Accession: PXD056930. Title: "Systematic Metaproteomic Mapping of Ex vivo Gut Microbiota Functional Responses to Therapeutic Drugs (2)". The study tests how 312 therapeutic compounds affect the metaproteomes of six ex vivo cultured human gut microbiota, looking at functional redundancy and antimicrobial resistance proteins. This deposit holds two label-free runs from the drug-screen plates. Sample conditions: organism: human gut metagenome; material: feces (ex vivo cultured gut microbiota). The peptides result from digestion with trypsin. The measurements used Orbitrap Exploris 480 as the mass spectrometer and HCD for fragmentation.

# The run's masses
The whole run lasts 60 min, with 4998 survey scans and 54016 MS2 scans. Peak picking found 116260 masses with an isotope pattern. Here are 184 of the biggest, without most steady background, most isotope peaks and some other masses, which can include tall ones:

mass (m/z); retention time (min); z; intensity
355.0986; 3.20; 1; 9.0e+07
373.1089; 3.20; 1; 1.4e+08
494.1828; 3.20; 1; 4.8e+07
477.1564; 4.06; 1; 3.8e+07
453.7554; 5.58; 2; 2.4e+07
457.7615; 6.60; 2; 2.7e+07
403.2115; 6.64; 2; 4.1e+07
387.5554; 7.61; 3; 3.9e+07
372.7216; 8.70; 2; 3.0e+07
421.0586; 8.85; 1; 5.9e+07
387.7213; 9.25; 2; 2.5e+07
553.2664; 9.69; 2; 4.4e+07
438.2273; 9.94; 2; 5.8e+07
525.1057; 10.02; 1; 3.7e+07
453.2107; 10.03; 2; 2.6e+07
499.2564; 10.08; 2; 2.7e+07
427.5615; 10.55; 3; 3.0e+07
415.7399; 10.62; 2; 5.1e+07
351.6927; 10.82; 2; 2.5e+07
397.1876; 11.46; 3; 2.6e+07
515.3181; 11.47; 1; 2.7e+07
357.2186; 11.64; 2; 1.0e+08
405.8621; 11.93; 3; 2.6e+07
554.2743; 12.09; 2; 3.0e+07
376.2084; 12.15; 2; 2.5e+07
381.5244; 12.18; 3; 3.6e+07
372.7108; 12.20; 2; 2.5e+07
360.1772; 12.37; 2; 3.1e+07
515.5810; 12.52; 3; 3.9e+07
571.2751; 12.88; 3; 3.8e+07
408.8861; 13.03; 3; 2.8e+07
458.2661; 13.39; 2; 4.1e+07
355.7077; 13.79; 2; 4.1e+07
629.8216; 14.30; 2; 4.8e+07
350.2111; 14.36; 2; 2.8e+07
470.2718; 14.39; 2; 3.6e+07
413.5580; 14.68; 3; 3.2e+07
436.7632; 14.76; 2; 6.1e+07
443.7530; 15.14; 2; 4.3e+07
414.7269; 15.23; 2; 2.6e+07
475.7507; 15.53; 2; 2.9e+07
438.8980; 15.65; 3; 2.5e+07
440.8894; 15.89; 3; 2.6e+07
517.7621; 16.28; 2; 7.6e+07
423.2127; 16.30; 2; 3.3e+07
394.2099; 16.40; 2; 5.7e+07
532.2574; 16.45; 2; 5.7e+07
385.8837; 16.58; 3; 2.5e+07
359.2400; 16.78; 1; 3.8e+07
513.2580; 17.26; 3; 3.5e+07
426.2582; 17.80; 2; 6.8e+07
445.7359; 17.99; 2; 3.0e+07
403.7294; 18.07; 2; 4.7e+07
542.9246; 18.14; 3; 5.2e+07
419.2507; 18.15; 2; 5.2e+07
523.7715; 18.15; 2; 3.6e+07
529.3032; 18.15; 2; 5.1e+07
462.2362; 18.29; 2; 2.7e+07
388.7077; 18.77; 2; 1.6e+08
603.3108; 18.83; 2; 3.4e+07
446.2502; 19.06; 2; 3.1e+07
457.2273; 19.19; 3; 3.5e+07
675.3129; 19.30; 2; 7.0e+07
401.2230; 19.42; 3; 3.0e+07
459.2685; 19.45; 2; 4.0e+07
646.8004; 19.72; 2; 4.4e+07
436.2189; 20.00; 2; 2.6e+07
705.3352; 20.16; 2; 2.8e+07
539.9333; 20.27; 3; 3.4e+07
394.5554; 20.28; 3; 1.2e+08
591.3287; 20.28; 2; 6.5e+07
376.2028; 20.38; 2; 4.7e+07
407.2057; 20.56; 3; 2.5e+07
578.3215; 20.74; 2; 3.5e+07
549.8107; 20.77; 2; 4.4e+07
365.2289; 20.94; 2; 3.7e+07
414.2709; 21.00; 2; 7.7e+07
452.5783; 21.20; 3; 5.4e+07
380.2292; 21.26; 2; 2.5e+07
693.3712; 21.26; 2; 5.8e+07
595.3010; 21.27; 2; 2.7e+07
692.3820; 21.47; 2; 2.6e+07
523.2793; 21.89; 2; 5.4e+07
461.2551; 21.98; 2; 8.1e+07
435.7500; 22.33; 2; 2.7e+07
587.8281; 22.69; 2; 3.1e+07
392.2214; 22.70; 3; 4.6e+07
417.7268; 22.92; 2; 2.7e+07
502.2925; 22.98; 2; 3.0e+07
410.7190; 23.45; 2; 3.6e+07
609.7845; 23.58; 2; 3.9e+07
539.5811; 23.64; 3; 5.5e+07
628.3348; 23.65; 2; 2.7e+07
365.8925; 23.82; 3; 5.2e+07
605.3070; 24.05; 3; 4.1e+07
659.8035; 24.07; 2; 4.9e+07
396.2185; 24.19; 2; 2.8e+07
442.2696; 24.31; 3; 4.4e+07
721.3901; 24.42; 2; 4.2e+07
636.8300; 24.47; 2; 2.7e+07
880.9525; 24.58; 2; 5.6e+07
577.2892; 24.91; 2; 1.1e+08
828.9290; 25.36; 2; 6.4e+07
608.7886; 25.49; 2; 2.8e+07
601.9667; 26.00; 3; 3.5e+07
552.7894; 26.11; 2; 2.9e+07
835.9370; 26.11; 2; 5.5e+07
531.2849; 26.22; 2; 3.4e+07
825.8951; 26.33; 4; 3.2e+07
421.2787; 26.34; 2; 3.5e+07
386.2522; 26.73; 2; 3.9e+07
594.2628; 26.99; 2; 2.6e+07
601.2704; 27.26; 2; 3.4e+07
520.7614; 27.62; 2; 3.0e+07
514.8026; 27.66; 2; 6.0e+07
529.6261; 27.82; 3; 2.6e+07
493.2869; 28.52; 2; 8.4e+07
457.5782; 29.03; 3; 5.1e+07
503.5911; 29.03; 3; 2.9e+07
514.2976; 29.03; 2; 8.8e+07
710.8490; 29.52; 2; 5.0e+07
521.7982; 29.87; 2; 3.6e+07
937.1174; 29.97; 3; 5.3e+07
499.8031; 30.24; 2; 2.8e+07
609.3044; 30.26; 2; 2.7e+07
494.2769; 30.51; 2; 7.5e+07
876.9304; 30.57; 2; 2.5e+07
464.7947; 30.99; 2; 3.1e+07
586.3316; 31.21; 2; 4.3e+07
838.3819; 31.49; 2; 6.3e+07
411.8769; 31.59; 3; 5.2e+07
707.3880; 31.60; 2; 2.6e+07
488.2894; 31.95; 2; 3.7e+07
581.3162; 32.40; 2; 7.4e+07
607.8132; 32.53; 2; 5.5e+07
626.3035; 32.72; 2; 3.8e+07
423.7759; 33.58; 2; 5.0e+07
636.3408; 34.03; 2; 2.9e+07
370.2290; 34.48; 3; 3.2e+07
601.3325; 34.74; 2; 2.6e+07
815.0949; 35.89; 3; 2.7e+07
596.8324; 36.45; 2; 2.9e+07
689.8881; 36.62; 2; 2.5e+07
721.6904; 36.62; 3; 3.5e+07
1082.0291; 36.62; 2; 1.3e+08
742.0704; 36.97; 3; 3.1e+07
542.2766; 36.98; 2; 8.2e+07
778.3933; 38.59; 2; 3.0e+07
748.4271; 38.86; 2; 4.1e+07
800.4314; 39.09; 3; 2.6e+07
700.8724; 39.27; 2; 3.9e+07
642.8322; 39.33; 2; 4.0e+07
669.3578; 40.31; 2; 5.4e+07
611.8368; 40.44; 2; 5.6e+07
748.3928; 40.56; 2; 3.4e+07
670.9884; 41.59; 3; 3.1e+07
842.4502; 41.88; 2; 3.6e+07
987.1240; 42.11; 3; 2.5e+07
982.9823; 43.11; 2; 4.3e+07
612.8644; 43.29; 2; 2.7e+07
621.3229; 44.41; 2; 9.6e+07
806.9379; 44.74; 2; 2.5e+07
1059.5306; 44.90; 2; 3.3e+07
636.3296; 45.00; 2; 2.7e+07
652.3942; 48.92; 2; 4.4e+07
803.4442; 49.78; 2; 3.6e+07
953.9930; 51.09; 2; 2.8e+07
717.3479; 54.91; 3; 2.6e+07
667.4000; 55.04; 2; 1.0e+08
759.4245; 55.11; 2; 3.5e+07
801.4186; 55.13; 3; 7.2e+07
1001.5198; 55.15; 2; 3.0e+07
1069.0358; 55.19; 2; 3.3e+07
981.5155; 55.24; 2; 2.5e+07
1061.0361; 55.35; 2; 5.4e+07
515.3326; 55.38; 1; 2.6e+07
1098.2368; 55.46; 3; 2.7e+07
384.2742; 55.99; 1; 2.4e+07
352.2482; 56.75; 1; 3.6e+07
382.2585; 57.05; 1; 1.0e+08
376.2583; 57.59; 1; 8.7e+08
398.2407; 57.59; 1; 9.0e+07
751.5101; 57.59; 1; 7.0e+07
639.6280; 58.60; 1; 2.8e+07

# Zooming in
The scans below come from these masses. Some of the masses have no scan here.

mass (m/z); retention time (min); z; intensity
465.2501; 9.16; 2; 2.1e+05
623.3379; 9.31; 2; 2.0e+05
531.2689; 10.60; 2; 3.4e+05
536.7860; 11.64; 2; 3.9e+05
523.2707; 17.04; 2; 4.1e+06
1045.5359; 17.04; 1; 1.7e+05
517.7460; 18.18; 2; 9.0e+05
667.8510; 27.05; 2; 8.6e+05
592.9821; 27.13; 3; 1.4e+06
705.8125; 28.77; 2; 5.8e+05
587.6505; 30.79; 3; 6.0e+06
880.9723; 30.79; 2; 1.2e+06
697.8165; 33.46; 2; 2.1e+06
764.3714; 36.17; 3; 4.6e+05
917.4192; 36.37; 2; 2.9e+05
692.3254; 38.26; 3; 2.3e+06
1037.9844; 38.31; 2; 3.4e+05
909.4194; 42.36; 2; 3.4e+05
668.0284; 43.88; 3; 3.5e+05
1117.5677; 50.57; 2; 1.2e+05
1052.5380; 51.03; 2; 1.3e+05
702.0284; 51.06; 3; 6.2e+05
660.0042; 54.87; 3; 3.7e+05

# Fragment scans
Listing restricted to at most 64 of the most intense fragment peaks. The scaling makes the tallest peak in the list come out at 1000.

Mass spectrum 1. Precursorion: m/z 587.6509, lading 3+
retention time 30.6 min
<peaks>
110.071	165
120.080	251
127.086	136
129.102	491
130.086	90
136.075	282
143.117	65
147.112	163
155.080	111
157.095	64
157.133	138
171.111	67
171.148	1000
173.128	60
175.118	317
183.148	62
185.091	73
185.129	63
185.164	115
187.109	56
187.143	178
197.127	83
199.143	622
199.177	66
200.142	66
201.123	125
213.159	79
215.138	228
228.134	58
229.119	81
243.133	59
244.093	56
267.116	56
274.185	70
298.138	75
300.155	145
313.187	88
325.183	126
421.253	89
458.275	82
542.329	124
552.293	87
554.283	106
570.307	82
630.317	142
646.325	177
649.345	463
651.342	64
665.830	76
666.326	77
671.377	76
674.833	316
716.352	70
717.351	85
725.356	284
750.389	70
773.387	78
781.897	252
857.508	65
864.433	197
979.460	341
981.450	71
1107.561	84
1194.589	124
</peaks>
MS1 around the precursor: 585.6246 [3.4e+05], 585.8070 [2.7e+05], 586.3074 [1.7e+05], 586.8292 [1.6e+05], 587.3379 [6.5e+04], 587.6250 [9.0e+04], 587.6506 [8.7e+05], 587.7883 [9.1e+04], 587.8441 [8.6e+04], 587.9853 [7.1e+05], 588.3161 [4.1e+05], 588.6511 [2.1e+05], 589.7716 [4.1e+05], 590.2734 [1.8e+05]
Fragment matches: F immonium = 120.080, internal GP-CO = 127.086, internal GP = 155.080, internal PS-CO = 157.095, a2 = 171.148, y1 = 175.118, internal PS = 185.091, internal VL-CO = 185.164, internal LT-CO = 187.143, internal LT-H2O = 197.127, b2 = 199.143, internal VL = 213.159, internal LT = 215.138, y2 = 274.185, internal PSK = 313.187, y3 = 421.253, y4 = 552.293, y9++ = 554.283, y11++ = 646.325, y5 = 649.345, y12-H2O++ = 665.830, y12-NH3++ = 666.326, y12++ = 674.833, y13-H2O++ = 716.352, y13++ = 725.356, y6 = 750.389, y14-NH3++ = 773.387, y14++ = 781.897, y7 = 864.433, y8 = 979.460, y9 = 1107.561, y10 = 1194.589
Match: VVLTGPSKDNTPMFVR
How sure: 0.99

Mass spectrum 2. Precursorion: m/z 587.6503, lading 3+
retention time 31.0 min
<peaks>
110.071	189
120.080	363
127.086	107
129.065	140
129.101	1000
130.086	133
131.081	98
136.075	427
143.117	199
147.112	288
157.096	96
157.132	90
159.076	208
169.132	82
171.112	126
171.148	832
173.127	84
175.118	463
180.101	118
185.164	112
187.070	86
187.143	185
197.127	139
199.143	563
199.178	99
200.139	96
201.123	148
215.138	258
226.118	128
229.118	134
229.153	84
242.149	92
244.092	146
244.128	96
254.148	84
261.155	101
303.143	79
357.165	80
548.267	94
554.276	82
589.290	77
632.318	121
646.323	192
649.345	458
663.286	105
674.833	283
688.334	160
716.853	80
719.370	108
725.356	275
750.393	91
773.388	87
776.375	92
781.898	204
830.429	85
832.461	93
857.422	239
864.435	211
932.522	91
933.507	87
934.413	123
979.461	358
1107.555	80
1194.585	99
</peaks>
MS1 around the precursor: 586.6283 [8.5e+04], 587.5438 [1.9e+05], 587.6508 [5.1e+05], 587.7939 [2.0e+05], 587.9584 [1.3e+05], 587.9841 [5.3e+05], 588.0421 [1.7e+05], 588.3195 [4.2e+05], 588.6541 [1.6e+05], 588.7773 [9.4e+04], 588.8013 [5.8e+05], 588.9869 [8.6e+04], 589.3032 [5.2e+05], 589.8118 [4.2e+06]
The same precursor as scan 1 and at about the same time. The peaks in common include scan 1's y8, y9, y9++, y10, y11++, y12++, y13++ and y14++.
Fragment matches: F immonium = 120.080, internal TG-CO = 131.081, internal TG = 159.076, a2 = 171.148, y1 = 175.118, internal LT-CO = 187.143, internal LT-H2O = 197.127, b2 = 199.143, internal LT = 215.138, internal KD = 244.128, y9++ = 554.276, y10-NH3++ = 589.290, y5-NH3 = 632.318, y11++ = 646.323, y5 = 649.345, y12++ = 674.833, y13++ = 725.356, y6 = 750.393, y14-NH3++ = 773.388, y14++ = 781.898, y7 = 864.435, y8 = 979.461, y9 = 1107.555, y10 = 1194.585
Match: VVLTGPSKDNTPMFVR
How sure: 0.99

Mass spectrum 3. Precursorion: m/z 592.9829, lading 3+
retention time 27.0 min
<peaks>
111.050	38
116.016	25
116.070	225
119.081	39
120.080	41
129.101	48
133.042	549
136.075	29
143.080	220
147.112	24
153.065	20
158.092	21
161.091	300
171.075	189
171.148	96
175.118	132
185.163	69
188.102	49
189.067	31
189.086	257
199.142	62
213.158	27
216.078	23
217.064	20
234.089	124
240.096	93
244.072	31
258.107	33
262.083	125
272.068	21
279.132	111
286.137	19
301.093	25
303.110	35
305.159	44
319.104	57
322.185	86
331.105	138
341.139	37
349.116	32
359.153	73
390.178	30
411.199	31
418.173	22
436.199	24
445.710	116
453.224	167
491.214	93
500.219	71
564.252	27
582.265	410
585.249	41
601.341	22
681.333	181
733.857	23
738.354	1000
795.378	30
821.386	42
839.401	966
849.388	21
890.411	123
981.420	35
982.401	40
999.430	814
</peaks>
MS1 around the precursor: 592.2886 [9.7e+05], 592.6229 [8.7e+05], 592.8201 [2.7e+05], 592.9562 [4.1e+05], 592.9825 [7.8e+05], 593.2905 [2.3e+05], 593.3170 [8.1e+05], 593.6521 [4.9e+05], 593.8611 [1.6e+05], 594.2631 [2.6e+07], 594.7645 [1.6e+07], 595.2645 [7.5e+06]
Fragment matches: F immonium = 120.080, y1-NH3 = 158.092, a2 = 171.148, y1 = 175.118, b2 = 199.142, y5-CH4SO = 601.341
Match: VVLTGPSKDNTPM(ox)FVR
How sure: 0.60

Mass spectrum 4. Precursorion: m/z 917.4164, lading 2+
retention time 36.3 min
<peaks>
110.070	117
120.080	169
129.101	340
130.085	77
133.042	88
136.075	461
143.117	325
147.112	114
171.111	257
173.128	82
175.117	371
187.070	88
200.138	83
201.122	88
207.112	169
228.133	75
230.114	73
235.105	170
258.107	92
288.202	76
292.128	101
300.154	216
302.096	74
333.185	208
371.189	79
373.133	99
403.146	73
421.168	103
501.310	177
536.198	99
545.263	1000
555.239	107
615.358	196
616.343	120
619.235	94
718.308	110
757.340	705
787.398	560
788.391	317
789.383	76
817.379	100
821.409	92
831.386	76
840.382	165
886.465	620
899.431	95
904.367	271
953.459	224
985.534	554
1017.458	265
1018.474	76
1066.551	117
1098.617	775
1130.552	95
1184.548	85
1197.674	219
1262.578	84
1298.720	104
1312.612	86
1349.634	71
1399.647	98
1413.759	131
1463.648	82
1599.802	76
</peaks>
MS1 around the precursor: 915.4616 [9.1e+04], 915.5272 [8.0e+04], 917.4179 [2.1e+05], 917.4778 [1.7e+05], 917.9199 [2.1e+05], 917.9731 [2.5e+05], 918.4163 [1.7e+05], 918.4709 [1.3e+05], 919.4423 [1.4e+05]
Fragment matches: a2 = 143.117, b2 = 171.111, y1 = 175.117, b3 = 300.154, y3 = 333.185, b4 = 371.189, y5 = 545.263, b6-H2O = 555.239, y7 = 757.340, y8-CH4SO = 840.382, y8 = 904.367, y9-CH4SO = 953.459, y9 = 1017.458, y10-CH4SO = 1066.551, y10 = 1130.552, y12-CH4SO = 1312.612, y13-CH4SO = 1399.647, y13 = 1463.648
Match: GIEASDMLLM(ox)PDPDSAR
How sure: 0.99
Likely co-fragmented peptide: YAGEDTVLVVGDNNVIR (2+), giving b2 = 235.105, y2 = 288.202, b3 = 292.128, b4 = 421.168, y4 = 501.310, y7 = 787.398, y8 = 886.465, y9 = 985.534, y10 = 1098.617, y13 = 1413.759

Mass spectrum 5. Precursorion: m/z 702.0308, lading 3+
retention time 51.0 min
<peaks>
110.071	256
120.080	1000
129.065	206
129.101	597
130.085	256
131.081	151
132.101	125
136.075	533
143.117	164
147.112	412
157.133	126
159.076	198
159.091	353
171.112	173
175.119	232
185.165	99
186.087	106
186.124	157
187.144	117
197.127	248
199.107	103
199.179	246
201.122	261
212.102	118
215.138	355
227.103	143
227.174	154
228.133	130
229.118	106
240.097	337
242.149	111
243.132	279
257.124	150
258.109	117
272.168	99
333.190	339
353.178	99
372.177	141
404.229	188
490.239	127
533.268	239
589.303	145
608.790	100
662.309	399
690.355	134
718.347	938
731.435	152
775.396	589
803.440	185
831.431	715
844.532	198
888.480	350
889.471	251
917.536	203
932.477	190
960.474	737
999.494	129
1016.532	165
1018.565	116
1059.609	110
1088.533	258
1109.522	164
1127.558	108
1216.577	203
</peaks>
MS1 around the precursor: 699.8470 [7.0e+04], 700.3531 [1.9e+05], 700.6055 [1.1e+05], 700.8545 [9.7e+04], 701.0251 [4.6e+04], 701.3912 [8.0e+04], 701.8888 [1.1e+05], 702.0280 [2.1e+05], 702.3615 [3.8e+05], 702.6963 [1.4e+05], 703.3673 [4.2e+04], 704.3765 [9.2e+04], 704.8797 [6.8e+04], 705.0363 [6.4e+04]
Fragment matches: F immonium = 120.080, y1-H2O = 129.101, y1-NH3 = 130.085, y1 = 147.112, W immonium = 159.091, internal LL-CO = 199.179, internal VE-CO = 201.122, internal EL-CO = 215.138, internal LL = 227.174, internal VE = 229.118, internal EQ-H2O = 240.097, internal QL = 242.149, internal EL = 243.132, internal QQ = 257.124, internal EQ = 258.109, y2 = 333.190, internal ELE = 372.177, y3 = 404.229, b4 = 490.239, y4 = 533.268, b5 = 589.303, b10++ = 608.790, y5 = 662.309, a6 = 690.355, b6 = 718.347, y6 = 775.396, a7 = 803.440, b7 = 831.431, y7 = 888.480, a8 = 932.477, b8 = 960.474, y8 = 1016.532, b9 = 1088.533, y9-NH3 = 1127.558, b10 = 1216.577
Match: AFRDVELEQQLLEEAWK
How sure: 0.99

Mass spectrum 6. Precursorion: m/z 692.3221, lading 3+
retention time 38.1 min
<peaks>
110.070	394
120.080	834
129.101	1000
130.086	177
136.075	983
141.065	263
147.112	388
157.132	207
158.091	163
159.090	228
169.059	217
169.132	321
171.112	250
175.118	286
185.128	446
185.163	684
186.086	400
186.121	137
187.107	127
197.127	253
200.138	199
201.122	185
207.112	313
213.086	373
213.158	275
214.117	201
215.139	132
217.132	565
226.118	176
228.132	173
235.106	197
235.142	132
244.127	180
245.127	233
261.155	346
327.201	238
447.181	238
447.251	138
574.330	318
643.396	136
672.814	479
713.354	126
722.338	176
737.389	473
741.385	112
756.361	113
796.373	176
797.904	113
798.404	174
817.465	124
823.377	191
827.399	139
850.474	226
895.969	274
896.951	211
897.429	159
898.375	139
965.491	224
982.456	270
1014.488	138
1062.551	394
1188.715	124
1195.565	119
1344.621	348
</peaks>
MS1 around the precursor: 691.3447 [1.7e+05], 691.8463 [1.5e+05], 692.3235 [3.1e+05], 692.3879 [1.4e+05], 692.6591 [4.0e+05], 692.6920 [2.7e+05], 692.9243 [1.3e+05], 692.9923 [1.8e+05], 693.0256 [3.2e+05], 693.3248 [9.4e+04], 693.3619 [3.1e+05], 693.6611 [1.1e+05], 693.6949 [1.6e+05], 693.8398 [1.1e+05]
Fragment matches: H immonium = 110.070, F immonium = 120.080, y1-H2O = 129.101, y1-NH3 = 130.086, Y immonium = 136.075, y1 = 147.112, a2 = 158.091, W immonium = 159.090, b2-NH3 = 169.059, b2 = 186.086, internal PAG = 226.118, y2-NH3 = 244.127, y2 = 261.155, internal PFSD = 447.181, y4 = 447.251, y12++ = 672.814, y7 = 796.373, y15++ = 823.377, y8 = 982.456, y12 = 1344.621
Match: ANPFSDVPAGHWAYDSVNK
How sure: 0.90

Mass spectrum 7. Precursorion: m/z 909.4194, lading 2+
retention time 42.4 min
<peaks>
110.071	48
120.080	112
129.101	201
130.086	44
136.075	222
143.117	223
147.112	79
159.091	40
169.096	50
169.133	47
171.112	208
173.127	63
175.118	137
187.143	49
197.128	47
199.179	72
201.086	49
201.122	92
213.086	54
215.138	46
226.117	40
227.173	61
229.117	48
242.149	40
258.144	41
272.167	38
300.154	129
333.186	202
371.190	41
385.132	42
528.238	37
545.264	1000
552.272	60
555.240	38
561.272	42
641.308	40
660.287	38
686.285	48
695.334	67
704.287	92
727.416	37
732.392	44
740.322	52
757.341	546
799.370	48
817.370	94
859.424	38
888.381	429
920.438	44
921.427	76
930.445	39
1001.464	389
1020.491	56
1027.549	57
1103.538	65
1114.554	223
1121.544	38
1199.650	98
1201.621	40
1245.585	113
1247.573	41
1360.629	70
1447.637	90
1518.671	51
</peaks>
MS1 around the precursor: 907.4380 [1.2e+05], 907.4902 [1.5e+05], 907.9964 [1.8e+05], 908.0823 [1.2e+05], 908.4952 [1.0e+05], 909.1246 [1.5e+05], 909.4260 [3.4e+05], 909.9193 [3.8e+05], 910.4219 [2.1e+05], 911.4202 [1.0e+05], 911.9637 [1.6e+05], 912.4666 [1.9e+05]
Compared with scan 4, the neutral mass is about 15.99 Da lighter. Recurring here: that scan's b2, b3, b4, y1, y3, y5 and y7. Moved by the same mass: scan 4's y8 to 888.381, y9 to 1001.464, y10 to 1114.554, y13 to 1447.637.
Fragment matches: a2 = 143.117, b2 = 171.112, y1 = 175.118, internal LL-CO = 199.179, internal EA = 201.086, internal PD = 213.086, internal LL = 227.173, b3 = 300.154, y3 = 333.186, b4 = 371.190, y5-NH3 = 528.238, y5 = 545.264, b6-H2O = 555.240, y6 = 660.287, b7 = 704.287, y7-NH3 = 740.322, y7 = 757.341, b8 = 817.370, y8 = 888.381, b9 = 930.445, y9 = 1001.464, y10 = 1114.554, y11 = 1245.585, y13 = 1447.637, y14 = 1518.671
Match: GIEASDMLLMPDPDSAR
How sure: 0.99

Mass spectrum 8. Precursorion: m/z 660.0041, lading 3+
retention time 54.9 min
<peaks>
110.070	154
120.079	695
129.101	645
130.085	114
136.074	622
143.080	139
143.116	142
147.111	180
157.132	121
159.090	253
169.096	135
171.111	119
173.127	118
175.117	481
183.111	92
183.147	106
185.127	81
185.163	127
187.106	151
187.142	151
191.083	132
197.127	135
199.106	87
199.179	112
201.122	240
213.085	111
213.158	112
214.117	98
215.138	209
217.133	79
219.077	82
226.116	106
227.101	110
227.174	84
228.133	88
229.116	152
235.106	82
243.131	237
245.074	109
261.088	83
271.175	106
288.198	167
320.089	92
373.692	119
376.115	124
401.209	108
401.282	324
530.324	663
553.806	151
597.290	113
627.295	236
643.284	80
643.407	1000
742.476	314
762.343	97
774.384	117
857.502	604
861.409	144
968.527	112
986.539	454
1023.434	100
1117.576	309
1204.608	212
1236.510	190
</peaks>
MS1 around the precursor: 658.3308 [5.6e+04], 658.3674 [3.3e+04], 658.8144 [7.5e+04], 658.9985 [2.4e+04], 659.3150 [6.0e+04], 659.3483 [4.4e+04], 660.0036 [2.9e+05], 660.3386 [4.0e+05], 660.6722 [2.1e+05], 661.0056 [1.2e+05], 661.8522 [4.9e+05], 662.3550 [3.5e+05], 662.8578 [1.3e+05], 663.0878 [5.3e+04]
Fragment matches: internal LS-CO = 173.127, y1 = 175.117, internal LS-H2O = 183.111, internal VL-CO = 185.163, internal SM-CO = 191.083, internal IL-CO = 199.179, internal LS = 201.122, internal VL = 213.158, b2 = 214.117, internal LE-CO = 215.138, internal SM = 219.077, internal IL = 227.174, internal LE = 243.131, internal ED = 245.074, internal ME = 261.088, y2-NH3 = 271.175, y2 = 288.198, internal GDM(ox) = 320.089, internal MED = 376.115, y3 = 401.282, y4 = 530.324, b6-CH4SO = 597.290, b6-H2O = 643.284, y5 = 643.407, y6 = 742.476, b7 = 774.384, y7 = 857.502, b8 = 861.409, y8-H2O = 968.527, y8 = 986.539, y9 = 1117.576, y10 = 1204.608, b11 = 1236.510
Match: VNKGDM(ox)LSMEDVLEILR
How sure: 0.99

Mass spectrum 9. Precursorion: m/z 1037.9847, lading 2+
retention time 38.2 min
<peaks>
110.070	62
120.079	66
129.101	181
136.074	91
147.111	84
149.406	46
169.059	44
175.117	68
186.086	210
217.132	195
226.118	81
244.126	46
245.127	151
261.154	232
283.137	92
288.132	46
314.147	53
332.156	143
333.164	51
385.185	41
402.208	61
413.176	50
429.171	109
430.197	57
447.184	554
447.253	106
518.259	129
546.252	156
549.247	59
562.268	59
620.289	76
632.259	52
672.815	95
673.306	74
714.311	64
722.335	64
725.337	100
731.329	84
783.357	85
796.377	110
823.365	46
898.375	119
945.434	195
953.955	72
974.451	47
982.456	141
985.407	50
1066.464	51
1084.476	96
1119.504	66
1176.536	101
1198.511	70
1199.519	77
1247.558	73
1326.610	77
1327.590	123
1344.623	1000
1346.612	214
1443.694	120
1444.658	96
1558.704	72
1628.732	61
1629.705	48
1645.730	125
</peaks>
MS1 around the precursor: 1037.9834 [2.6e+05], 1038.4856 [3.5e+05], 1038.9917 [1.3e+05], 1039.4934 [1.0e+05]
The same neutral mass as scan 6, in a different charge state and at about the same time. Shared peaks include scan 6's y1, y2, y4, y7, y8, y12, y12++ and y15++.
Fragment matches: H immonium = 110.070, F immonium = 120.079, y1-H2O = 129.101, Y immonium = 136.074, y1 = 147.111, b2-NH3 = 169.059, b2 = 186.086, internal PF-CO = 217.132, internal PAG = 226.118, y2-NH3 = 244.126, internal PF = 245.127, y2 = 261.154, b3 = 283.137, internal PFS-H2O = 314.147, internal PFS = 332.156, b4-NH3 = 413.176, internal PFSD = 447.184, y4 = 447.253, internal PFSDV = 546.252, internal PAGHWA = 620.289, b6 = 632.259, y12++ = 672.815, b7-NH3 = 714.311, y6 = 725.337, b7 = 731.329, y7 = 796.377, y15++ = 823.365, y17++ = 945.434, y8 = 982.456, y9 = 1119.504, y10 = 1176.536, y11 = 1247.558, y12-H2O = 1326.610, y12-NH3 = 1327.590, y12 = 1344.623, y13 = 1443.694, y14 = 1558.704, y15-NH3 = 1628.732, y15 = 1645.730
Match: ANPFSDVPAGHWAYDSVNK
How sure: 0.99

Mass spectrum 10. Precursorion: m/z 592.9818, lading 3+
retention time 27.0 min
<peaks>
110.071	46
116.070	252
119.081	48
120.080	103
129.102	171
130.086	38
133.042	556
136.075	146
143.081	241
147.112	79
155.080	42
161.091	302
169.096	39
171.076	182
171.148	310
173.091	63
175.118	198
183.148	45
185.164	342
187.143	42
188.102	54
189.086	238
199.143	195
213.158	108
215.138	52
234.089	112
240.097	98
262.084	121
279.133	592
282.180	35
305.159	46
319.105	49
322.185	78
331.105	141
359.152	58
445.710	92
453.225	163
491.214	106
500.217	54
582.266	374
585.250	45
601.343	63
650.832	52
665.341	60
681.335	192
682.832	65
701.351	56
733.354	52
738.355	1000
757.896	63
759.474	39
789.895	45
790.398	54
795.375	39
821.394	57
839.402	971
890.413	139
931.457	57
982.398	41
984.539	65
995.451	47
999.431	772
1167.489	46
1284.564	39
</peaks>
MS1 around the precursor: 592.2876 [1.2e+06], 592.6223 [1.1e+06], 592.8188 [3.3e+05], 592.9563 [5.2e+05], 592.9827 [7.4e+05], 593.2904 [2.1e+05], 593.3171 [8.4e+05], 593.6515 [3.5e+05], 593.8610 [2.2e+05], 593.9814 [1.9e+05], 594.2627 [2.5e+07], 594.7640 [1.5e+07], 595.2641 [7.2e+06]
Relative to scan 1, the neutral mass is about 15.99 Da heavier. Recurring here: scan 1's b2 and y1. Shifted by that mass, divided by the ion's charge: that scan's y5 to 665.341, y8 to 995.451, y12++ to 682.832, y13++ to 733.354, y14++ to 789.895.
Fragment matches: F immonium = 120.080, a2 = 171.148, y1 = 175.118, b2 = 199.143, y5-CH4SO = 601.343, y12-CH4SO++ = 650.832, y5 = 665.341, y12++ = 682.832, y13-CH4SO++ = 701.351, y13++ = 733.354, y14-CH4SO++ = 757.896, y14++ = 789.895, y14++ isotope = 790.398, y8-CH4SO = 931.457, y8 = 995.451
Match: VVLTGPSKDNTPM(ox)FVR
How sure: 0.85

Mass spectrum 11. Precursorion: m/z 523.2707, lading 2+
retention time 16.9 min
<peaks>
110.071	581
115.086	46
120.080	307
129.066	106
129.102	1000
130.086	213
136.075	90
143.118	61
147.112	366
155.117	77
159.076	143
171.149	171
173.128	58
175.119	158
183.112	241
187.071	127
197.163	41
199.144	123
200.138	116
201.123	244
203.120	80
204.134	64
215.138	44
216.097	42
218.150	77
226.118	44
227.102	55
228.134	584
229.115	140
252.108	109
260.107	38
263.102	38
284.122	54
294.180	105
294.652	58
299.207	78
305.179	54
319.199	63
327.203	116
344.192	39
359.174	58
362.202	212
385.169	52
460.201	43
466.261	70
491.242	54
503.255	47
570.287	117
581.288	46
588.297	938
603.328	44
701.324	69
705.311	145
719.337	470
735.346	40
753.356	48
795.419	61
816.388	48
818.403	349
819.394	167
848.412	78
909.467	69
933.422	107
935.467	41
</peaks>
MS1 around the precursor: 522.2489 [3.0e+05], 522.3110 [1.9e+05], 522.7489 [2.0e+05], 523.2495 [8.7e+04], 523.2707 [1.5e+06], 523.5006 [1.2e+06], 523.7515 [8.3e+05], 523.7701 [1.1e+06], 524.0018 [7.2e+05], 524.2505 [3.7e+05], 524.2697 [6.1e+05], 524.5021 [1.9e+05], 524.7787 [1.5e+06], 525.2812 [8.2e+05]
Fragment matches: b2 = 129.066, y1-H2O = 129.102, y1-NH3 = 130.086, y1 = 147.112, internal GT = 159.076, internal VV-CO = 171.149, internal EG = 187.071, internal VV = 199.144, a3 = 200.138, y2 = 204.134, internal GTG = 216.097, internal PE = 227.102, b3 = 228.134, internal PEG = 284.122, y6++ = 294.652, a4 = 299.207, y3 = 305.179, b4 = 327.203, y4-H2O = 344.192, y4 = 362.202, internal PEGT = 385.169, y5 = 491.242, y6-H2O = 570.287, y6 = 588.297, y7-H2O = 701.324, y7 = 719.337, y8 = 818.403
Match: GAVVMPEGTGK
How sure: 0.99

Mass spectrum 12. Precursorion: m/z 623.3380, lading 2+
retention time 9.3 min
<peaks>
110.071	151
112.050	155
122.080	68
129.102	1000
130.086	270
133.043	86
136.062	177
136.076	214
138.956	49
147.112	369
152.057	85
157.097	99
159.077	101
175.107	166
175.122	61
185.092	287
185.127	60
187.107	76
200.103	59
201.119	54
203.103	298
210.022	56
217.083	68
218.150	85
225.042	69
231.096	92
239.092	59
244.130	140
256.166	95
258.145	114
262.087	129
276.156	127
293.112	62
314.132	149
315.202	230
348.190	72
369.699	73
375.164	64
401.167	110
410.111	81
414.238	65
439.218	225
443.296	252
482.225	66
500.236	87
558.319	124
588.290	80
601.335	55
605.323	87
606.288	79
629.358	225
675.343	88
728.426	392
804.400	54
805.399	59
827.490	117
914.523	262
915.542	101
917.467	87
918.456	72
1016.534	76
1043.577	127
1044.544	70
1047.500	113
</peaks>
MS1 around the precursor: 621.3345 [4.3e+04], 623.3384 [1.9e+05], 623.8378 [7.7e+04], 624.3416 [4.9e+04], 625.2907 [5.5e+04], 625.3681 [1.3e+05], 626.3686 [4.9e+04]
Fragment matches: y1-H2O = 129.102, y1-NH3 = 130.086, y1 = 147.112, a2 = 175.107, b2-H2O = 185.092, internal SV = 187.107, b2 = 203.103, internal ES = 217.083, y2 = 218.150, internal TE = 231.096, internal DK = 244.130, b3-H2O = 314.132, y3 = 315.202, b4-H2O = 401.167, y4 = 443.296, b5-H2O = 500.236, y5 = 558.319, y6 = 629.358, y7 = 728.426, y8 = 827.490, y9 = 914.523, y10 = 1043.577
Match: TTESVVADKPAK
How sure: 0.99

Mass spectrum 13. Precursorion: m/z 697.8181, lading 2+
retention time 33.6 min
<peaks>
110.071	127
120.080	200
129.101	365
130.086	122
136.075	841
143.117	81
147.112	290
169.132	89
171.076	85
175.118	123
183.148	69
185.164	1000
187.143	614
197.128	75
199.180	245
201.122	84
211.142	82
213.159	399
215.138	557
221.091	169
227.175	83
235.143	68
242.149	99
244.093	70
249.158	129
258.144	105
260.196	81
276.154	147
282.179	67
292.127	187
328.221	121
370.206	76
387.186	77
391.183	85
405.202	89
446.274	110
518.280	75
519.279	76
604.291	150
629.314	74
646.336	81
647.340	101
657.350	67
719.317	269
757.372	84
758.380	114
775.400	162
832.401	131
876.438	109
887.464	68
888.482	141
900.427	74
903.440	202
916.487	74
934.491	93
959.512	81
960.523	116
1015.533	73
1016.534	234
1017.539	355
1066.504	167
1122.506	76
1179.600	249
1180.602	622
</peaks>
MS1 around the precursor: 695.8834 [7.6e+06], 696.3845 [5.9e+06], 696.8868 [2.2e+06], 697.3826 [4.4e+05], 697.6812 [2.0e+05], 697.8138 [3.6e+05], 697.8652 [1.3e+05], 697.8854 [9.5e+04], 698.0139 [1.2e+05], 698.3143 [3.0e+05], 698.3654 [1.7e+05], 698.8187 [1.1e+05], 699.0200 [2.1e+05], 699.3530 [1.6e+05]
Fragment matches: y1-H2O = 129.101, y1-NH3 = 130.086, y1 = 147.112, y2 = 260.196, y3 = 446.274, y7 = 876.438, y9 = 1122.506
Match: GSQDMSDEVWLK
How sure: 0.85

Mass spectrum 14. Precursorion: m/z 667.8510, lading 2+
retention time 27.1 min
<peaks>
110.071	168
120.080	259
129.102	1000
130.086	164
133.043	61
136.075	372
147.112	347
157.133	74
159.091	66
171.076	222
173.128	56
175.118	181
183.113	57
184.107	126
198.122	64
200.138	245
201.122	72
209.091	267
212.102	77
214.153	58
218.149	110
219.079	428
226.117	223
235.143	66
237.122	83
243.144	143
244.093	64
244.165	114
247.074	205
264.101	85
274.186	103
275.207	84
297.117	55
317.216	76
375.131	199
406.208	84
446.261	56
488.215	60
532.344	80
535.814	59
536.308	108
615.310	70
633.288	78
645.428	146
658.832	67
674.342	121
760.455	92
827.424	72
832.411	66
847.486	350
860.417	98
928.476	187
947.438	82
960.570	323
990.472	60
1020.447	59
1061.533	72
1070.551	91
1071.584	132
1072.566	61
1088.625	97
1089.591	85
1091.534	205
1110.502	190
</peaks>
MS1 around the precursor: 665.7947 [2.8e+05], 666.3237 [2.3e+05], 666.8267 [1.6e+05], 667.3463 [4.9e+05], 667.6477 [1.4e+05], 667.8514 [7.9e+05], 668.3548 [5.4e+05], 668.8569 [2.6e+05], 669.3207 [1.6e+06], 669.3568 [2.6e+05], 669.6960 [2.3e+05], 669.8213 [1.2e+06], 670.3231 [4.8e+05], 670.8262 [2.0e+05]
Fragment matches: F immonium = 120.080, y1-H2O = 129.102, y1-NH3 = 130.086, Y immonium = 136.075, y1 = 147.112, y2-H2O = 200.138, y2-NH3 = 201.122, y2 = 218.149, b2-NH3 = 226.117, b2 = 243.144, y3 = 317.216, b3 = 406.208, y4 = 446.261, precursor-NH3++ = 658.832, y7 = 827.424, y8 = 928.476, y9 = 1091.534
Match: NKYTYFAEVAK via the M+1 peak
How sure: 0.90

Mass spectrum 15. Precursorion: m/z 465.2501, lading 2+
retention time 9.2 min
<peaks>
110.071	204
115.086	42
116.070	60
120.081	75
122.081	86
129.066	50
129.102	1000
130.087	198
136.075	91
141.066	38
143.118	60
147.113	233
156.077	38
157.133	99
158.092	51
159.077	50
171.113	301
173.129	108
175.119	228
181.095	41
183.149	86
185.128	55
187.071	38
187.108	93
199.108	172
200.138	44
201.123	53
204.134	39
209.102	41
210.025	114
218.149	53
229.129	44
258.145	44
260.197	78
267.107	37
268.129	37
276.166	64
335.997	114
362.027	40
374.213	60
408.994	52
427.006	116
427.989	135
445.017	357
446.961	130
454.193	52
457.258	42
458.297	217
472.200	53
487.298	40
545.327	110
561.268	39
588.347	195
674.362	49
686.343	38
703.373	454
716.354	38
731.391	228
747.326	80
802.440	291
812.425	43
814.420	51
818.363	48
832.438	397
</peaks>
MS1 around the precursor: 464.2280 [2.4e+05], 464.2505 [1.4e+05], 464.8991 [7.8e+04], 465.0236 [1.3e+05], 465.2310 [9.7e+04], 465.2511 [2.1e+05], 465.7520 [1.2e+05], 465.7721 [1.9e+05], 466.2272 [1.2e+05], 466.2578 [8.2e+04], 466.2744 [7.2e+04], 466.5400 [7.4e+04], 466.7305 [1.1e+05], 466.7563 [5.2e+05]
Fragment matches: y1-H2O = 129.102, y1-NH3 = 130.087, y1 = 147.113, a2 = 171.113, b2-H2O = 181.095, b2 = 199.108, y2 = 260.197, b5-H2O = 454.193, y4 = 458.297, b5 = 472.200, y5 = 545.327, y6 = 674.362, y7 = 731.391, y8-H2O = 814.420, y8 = 832.438
Match: PTGESPTLK
How sure: 0.99

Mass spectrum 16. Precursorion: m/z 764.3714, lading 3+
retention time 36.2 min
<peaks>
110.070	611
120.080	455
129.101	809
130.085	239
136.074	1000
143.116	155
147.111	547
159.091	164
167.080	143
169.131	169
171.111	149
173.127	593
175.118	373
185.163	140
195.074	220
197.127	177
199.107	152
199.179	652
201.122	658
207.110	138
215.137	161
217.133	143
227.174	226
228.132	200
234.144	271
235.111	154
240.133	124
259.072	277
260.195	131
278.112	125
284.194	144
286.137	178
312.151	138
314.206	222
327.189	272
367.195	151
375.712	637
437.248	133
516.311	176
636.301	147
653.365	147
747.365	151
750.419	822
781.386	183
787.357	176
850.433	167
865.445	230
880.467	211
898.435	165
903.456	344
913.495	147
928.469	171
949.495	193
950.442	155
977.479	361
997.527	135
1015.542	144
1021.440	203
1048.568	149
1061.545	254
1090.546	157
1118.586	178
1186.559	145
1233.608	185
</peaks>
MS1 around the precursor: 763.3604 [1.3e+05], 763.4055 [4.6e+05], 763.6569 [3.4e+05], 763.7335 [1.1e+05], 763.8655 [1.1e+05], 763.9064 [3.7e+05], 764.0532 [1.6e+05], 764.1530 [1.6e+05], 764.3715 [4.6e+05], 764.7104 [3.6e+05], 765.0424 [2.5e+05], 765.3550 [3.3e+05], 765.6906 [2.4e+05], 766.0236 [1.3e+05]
Fragment matches: H immonium = 110.070, F immonium = 120.080, y1-H2O = 129.101, y1-NH3 = 130.085, Y immonium = 136.074, y1 = 147.111, a2 = 199.179, b2 = 227.174, y2 = 234.144, b3 = 284.194, internal IGD = 286.137, y6 = 787.357
Match: IIGDHTDKYVQAYFQYDSK
How sure: 0.90
Likely co-fragmented peptide: TVLVHDGQVVQKGEEVVDGPVDPHDILR (4+), giving y1 = 175.118, b2 = 201.122, b3 = 314.206, y4 = 516.311, y5 = 653.365, y6 = 750.419, b8 = 850.433, y7 = 865.445, b10 = 1048.568, y10 = 1118.586, y11 = 1233.608

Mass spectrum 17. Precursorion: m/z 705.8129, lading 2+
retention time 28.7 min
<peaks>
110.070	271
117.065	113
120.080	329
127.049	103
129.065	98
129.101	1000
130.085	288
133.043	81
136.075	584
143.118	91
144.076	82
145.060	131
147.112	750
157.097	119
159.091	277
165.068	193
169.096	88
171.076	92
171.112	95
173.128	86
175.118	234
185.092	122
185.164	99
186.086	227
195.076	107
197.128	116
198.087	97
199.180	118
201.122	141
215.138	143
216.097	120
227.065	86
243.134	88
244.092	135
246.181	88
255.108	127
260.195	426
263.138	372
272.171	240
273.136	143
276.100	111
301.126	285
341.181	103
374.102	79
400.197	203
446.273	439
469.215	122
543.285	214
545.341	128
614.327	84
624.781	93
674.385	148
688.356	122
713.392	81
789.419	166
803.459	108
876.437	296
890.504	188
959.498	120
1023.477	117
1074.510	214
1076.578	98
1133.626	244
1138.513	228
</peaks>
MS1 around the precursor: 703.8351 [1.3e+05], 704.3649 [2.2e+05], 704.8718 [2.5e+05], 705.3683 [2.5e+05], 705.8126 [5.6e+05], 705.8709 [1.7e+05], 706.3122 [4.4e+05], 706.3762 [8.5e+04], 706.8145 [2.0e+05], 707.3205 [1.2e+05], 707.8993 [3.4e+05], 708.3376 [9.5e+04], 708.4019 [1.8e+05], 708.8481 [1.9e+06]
Compared with scan 13, this peptide measures about 15.99 Da heavier. Recurring here: that scan's y1, y2, y3 and y7. Shifted by that mass: scan 13's y9 to 1138.513.
Fragment matches: a2 = 117.065, b2-H2O = 127.049, y1-H2O = 129.101, y1-NH3 = 130.085, b2 = 145.060, y1 = 147.112, W immonium = 159.091, b3-H2O = 255.108, y2 = 260.195, y3 = 446.273, y4 = 545.341, y10-H2O++ = 624.781, y5 = 674.385, y7 = 876.437, y8 = 1023.477, y9-CH4SO = 1074.510, y9 = 1138.513
Match: GSQDM(ox)SDEVWLK
How sure: 0.99

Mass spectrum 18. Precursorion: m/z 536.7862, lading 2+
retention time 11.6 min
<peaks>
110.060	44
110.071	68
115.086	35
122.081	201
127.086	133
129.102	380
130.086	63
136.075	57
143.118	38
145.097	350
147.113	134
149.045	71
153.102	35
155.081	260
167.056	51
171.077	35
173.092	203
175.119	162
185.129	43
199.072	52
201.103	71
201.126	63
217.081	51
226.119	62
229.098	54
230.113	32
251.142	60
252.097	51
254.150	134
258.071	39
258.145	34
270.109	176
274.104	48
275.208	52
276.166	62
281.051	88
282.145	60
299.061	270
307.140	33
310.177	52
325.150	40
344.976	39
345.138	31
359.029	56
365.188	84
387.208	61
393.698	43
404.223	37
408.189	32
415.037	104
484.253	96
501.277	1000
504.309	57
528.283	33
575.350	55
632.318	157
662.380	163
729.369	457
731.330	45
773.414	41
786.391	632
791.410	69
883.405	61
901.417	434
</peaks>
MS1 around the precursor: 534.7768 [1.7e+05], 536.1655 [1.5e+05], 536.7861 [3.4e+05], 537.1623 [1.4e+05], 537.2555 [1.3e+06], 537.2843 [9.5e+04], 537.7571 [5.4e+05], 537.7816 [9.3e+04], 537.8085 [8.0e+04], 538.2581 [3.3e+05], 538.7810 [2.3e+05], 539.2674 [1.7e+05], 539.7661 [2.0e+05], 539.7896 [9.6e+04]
Fragment matches: y1-H2O = 129.102, y1-NH3 = 130.086, y1 = 147.113, a3 = 254.150, y2 = 275.208, b3 = 282.145, y7-H2O++ = 387.208, y4 = 504.309, y5 = 575.350, y6 = 662.380, y7-H2O = 773.414
Match: (pyro)-QGIESATQKK
How sure: 0.90
Likely co-fragmented peptide: ATDGPMPQTR (2+), giving b2 = 173.092, y1 = 175.119, y2 = 276.166, b4 = 345.138, y3 = 404.223, y4 = 501.277, y5 = 632.318, y6 = 729.369, y7 = 786.391, y8 = 901.417

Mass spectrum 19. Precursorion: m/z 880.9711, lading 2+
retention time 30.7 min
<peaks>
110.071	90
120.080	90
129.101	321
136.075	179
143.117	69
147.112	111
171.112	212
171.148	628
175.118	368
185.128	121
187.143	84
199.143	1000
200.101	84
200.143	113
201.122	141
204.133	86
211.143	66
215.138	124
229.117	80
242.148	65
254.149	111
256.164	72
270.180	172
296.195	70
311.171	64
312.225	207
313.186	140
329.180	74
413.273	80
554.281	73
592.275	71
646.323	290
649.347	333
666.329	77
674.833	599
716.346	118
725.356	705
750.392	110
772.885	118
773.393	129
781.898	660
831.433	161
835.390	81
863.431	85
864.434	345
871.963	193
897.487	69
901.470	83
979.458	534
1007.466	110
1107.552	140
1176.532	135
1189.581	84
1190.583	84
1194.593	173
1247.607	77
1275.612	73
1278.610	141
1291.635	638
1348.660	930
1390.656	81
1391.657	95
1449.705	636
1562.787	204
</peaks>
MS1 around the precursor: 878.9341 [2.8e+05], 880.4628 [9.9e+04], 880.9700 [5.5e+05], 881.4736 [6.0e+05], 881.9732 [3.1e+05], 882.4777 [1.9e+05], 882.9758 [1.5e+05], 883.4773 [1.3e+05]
Same neutral mass as scan 2, in a different charge state and at about the same time. Shared peaks include that scan's y8, y9, y9++, y10, y11++, y12++, y13++ and y14++.
Fragment matches: F immonium = 120.080, a2 = 171.148, y1 = 175.118, internal LT-CO = 187.143, b2 = 199.143, internal LT = 215.138, b3 = 312.225, internal PSK = 313.186, b4 = 413.273, y9++ = 554.281, y11++ = 646.323, y5 = 649.347, y12++ = 674.833, y13-H2O++ = 716.346, y13++ = 725.356, y6 = 750.392, y14++ = 781.898, y15++ = 831.433, y7 = 864.434, precursor-H2O++ = 871.963, y8 = 979.458, y9 = 1107.552, y10 = 1194.593, y11 = 1291.635, y12 = 1348.660, y13 = 1449.705, y14 = 1562.787
Match: VVLTGPSKDNTPMFVR
How sure: 0.99

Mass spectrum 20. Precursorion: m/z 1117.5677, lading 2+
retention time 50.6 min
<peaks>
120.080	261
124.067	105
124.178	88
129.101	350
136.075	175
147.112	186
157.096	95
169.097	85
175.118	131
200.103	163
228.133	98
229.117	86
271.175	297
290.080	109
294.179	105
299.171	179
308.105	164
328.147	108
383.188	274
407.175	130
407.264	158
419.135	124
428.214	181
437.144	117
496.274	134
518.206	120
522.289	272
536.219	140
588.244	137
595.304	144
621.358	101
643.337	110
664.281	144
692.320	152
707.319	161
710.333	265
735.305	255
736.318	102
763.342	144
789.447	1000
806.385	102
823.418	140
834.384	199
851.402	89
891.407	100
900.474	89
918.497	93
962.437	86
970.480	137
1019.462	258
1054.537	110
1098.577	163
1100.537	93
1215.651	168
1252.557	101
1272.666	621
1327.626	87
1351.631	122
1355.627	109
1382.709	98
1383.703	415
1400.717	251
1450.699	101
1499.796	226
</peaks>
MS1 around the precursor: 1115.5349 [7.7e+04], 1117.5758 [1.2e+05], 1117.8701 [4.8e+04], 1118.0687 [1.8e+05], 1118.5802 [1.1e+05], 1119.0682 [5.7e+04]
Fragment matches: F immonium = 120.080, y1-H2O = 129.101, y1 = 147.112, internal GV = 157.096, internal PA = 169.097, b3 = 200.103, internal VQ = 228.133, internal VE = 229.117, a4 = 271.175, internal EC(cam) = 290.080, y2 = 294.179, b4 = 299.171, internal C(cam)F = 308.105, internal PTE = 328.147, internal PAVD = 383.188, internal C(cam)FV = 407.175, y3 = 407.264, internal EC(cam)F-H2O = 419.135, b5 = 428.214, internal EC(cam)F = 437.144, internal PAVDL = 496.274, y4 = 522.289, internal VEC(cam)F = 536.219, b6 = 588.244, internal PTEPAV = 595.304, y5 = 621.358, a7 = 707.319, b7 = 735.305, y7 = 789.447, a8 = 806.385, b8 = 834.384, y8-H2O = 900.474, y8 = 918.497, b9 = 962.437, b10 = 1019.462, y10-H2O = 1098.577, b11-H2O = 1100.537, y11 = 1215.651, y12 = 1272.666, y13-H2O = 1382.709, y13-NH3 = 1383.703, y13 = 1400.717, y14 = 1499.796
Match: AAGVEC(cam)FVQGVPTEPAVDLFK
How sure: 0.99

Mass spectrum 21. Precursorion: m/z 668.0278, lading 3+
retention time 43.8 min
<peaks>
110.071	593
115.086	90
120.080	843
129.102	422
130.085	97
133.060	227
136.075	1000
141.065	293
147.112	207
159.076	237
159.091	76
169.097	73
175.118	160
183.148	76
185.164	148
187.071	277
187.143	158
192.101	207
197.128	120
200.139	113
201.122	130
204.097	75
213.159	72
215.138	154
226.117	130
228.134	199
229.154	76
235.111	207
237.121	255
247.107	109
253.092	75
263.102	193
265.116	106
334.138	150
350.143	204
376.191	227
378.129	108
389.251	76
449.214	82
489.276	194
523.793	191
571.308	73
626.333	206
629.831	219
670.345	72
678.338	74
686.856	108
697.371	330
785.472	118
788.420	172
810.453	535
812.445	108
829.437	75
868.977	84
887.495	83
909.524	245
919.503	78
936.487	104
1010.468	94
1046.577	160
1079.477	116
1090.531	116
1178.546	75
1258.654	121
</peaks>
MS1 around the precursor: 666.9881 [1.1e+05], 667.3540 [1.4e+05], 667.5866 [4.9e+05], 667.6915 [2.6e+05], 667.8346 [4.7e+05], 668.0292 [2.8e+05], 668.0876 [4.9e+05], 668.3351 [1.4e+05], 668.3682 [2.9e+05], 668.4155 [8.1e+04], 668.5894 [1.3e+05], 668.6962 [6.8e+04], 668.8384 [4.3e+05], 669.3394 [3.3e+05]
Fragment matches: H immonium = 110.071, y1-H2O = 129.102, y1-NH3 = 130.085, Y immonium = 136.075, y1 = 147.112, a2 = 237.121, b2-H2O = 247.107, b2 = 265.116, y3 = 389.251, y14++ = 812.445, y15++ = 868.977, y16++ = 919.503
Match: YTLNITGHELDEILNKK via the M+1 peak
How sure: 0.85

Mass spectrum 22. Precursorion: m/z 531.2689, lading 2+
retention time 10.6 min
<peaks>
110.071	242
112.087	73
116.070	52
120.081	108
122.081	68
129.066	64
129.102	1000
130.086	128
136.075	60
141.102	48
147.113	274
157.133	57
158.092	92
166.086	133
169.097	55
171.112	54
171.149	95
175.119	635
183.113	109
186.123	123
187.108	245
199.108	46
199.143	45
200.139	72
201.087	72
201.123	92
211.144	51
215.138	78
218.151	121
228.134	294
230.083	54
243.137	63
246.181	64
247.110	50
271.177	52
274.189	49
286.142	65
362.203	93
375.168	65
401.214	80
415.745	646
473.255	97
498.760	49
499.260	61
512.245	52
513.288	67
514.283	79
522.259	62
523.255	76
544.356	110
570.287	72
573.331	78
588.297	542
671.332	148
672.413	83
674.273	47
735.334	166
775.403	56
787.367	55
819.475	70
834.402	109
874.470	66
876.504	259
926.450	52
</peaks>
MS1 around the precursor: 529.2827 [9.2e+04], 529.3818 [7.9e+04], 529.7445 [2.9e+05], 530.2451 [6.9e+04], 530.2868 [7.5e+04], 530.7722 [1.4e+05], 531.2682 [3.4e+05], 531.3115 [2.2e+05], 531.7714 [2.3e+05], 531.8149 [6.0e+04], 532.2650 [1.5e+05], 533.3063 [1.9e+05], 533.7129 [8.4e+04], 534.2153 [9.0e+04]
Relative to scan 11, this peptide measures about 16.00 Da heavier. Recurring here: scan 11's b2, b3, y1, y4 and y6. Moved by the same mass: that scan's y7 to 735.334, y8 to 834.402.
Fragment matches: b2 = 129.066, y1-H2O = 129.102, y1-NH3 = 130.086, y1 = 147.113, y2-H2O = 186.123, y2-NH3 = 187.108, a3 = 200.139, b3 = 228.134, y6-NH3++ = 286.142, y4 = 362.203, precursor-H2O++ = 522.259, y6-H2O = 570.287, y6 = 588.297, y7-CH4SO = 671.332, y7 = 735.334, y8 = 834.402
Match: GAVVM(ox)PEGTGK
How sure: 0.99

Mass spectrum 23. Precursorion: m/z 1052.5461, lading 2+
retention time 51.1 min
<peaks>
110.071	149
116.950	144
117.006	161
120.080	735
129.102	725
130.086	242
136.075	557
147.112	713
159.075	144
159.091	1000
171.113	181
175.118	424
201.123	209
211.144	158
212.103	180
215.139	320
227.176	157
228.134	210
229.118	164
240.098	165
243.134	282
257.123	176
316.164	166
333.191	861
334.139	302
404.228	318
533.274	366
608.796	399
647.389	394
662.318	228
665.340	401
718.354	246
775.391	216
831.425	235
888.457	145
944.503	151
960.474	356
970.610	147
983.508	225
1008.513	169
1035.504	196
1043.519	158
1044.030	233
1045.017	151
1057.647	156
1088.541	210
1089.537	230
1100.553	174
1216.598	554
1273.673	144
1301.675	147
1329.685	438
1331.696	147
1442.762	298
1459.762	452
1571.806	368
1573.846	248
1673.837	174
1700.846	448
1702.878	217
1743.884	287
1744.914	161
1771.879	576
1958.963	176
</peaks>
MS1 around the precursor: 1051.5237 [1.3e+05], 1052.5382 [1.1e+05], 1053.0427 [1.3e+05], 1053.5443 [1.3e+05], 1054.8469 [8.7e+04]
Same neutral mass as scan 5, at another charge and at about the same time. Shared peaks include scan 5's b10, b10++, y1, y2, y3, y4, y5 and y6.
Fragment matches: F immonium = 120.080, y1-H2O = 129.102, y1-NH3 = 130.086, y1 = 147.112, W immonium = 159.091, internal VE-CO = 201.123, internal EL-CO = 215.139, internal LL = 227.176, internal VE = 229.118, internal EL = 243.134, internal QQ = 257.123, y2-NH3 = 316.164, y2 = 333.191, y3 = 404.228, y4 = 533.274, b10++ = 608.796, y5 = 662.318, b11++ = 665.340, b6 = 718.354, y6 = 775.391, b7 = 831.425, b8 = 960.474, y16-NH3++ = 1008.513, precursor-H2O++ = 1043.519, precursor-NH3++ = 1044.030, b9 = 1088.541, b9 isotope = 1089.537, b10 = 1216.598, a11 = 1301.675, b11 = 1329.685, b12 = 1442.762, b13 = 1571.806, b14 = 1700.846, a15 = 1743.884, b15 = 1771.879
Match: AFRDVELEQQLLEEAWK
How sure: 0.90

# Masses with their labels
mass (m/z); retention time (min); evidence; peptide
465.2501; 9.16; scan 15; PTGESPTLK
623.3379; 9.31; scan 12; TTESVVADKPAK
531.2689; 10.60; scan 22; GAVVM(ox)PEGTGK
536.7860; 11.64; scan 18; (pyro)-QGIESATQKK
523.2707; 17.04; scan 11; GAVVMPEGTGK
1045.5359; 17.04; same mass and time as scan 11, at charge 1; GAVVMPEGTGK
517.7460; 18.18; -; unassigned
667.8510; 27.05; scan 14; NKYTYFAEVAK via the M+1 peak
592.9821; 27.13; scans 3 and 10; VVLTGPSKDNTPM(ox)FVR
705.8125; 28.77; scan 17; GSQDM(ox)SDEVWLK
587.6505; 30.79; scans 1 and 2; VVLTGPSKDNTPMFVR
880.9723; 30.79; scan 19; VVLTGPSKDNTPMFVR
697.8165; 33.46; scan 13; GSQDMSDEVWLK
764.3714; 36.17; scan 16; IIGDHTDKYVQAYFQYDSK
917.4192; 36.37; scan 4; GIEASDMLLM(ox)PDPDSAR
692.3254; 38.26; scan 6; ANPFSDVPAGHWAYDSVNK
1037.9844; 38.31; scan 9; ANPFSDVPAGHWAYDSVNK
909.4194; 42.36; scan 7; GIEASDMLLMPDPDSAR
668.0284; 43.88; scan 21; YTLNITGHELDEILNKK via the M+1 peak
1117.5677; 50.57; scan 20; AAGVEC(cam)FVQGVPTEPAVDLFK
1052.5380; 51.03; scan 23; AFRDVELEQQLLEEAWK
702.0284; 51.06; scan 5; AFRDVELEQQLLEEAWK
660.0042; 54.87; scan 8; VNKGDM(ox)LSMEDVLEILR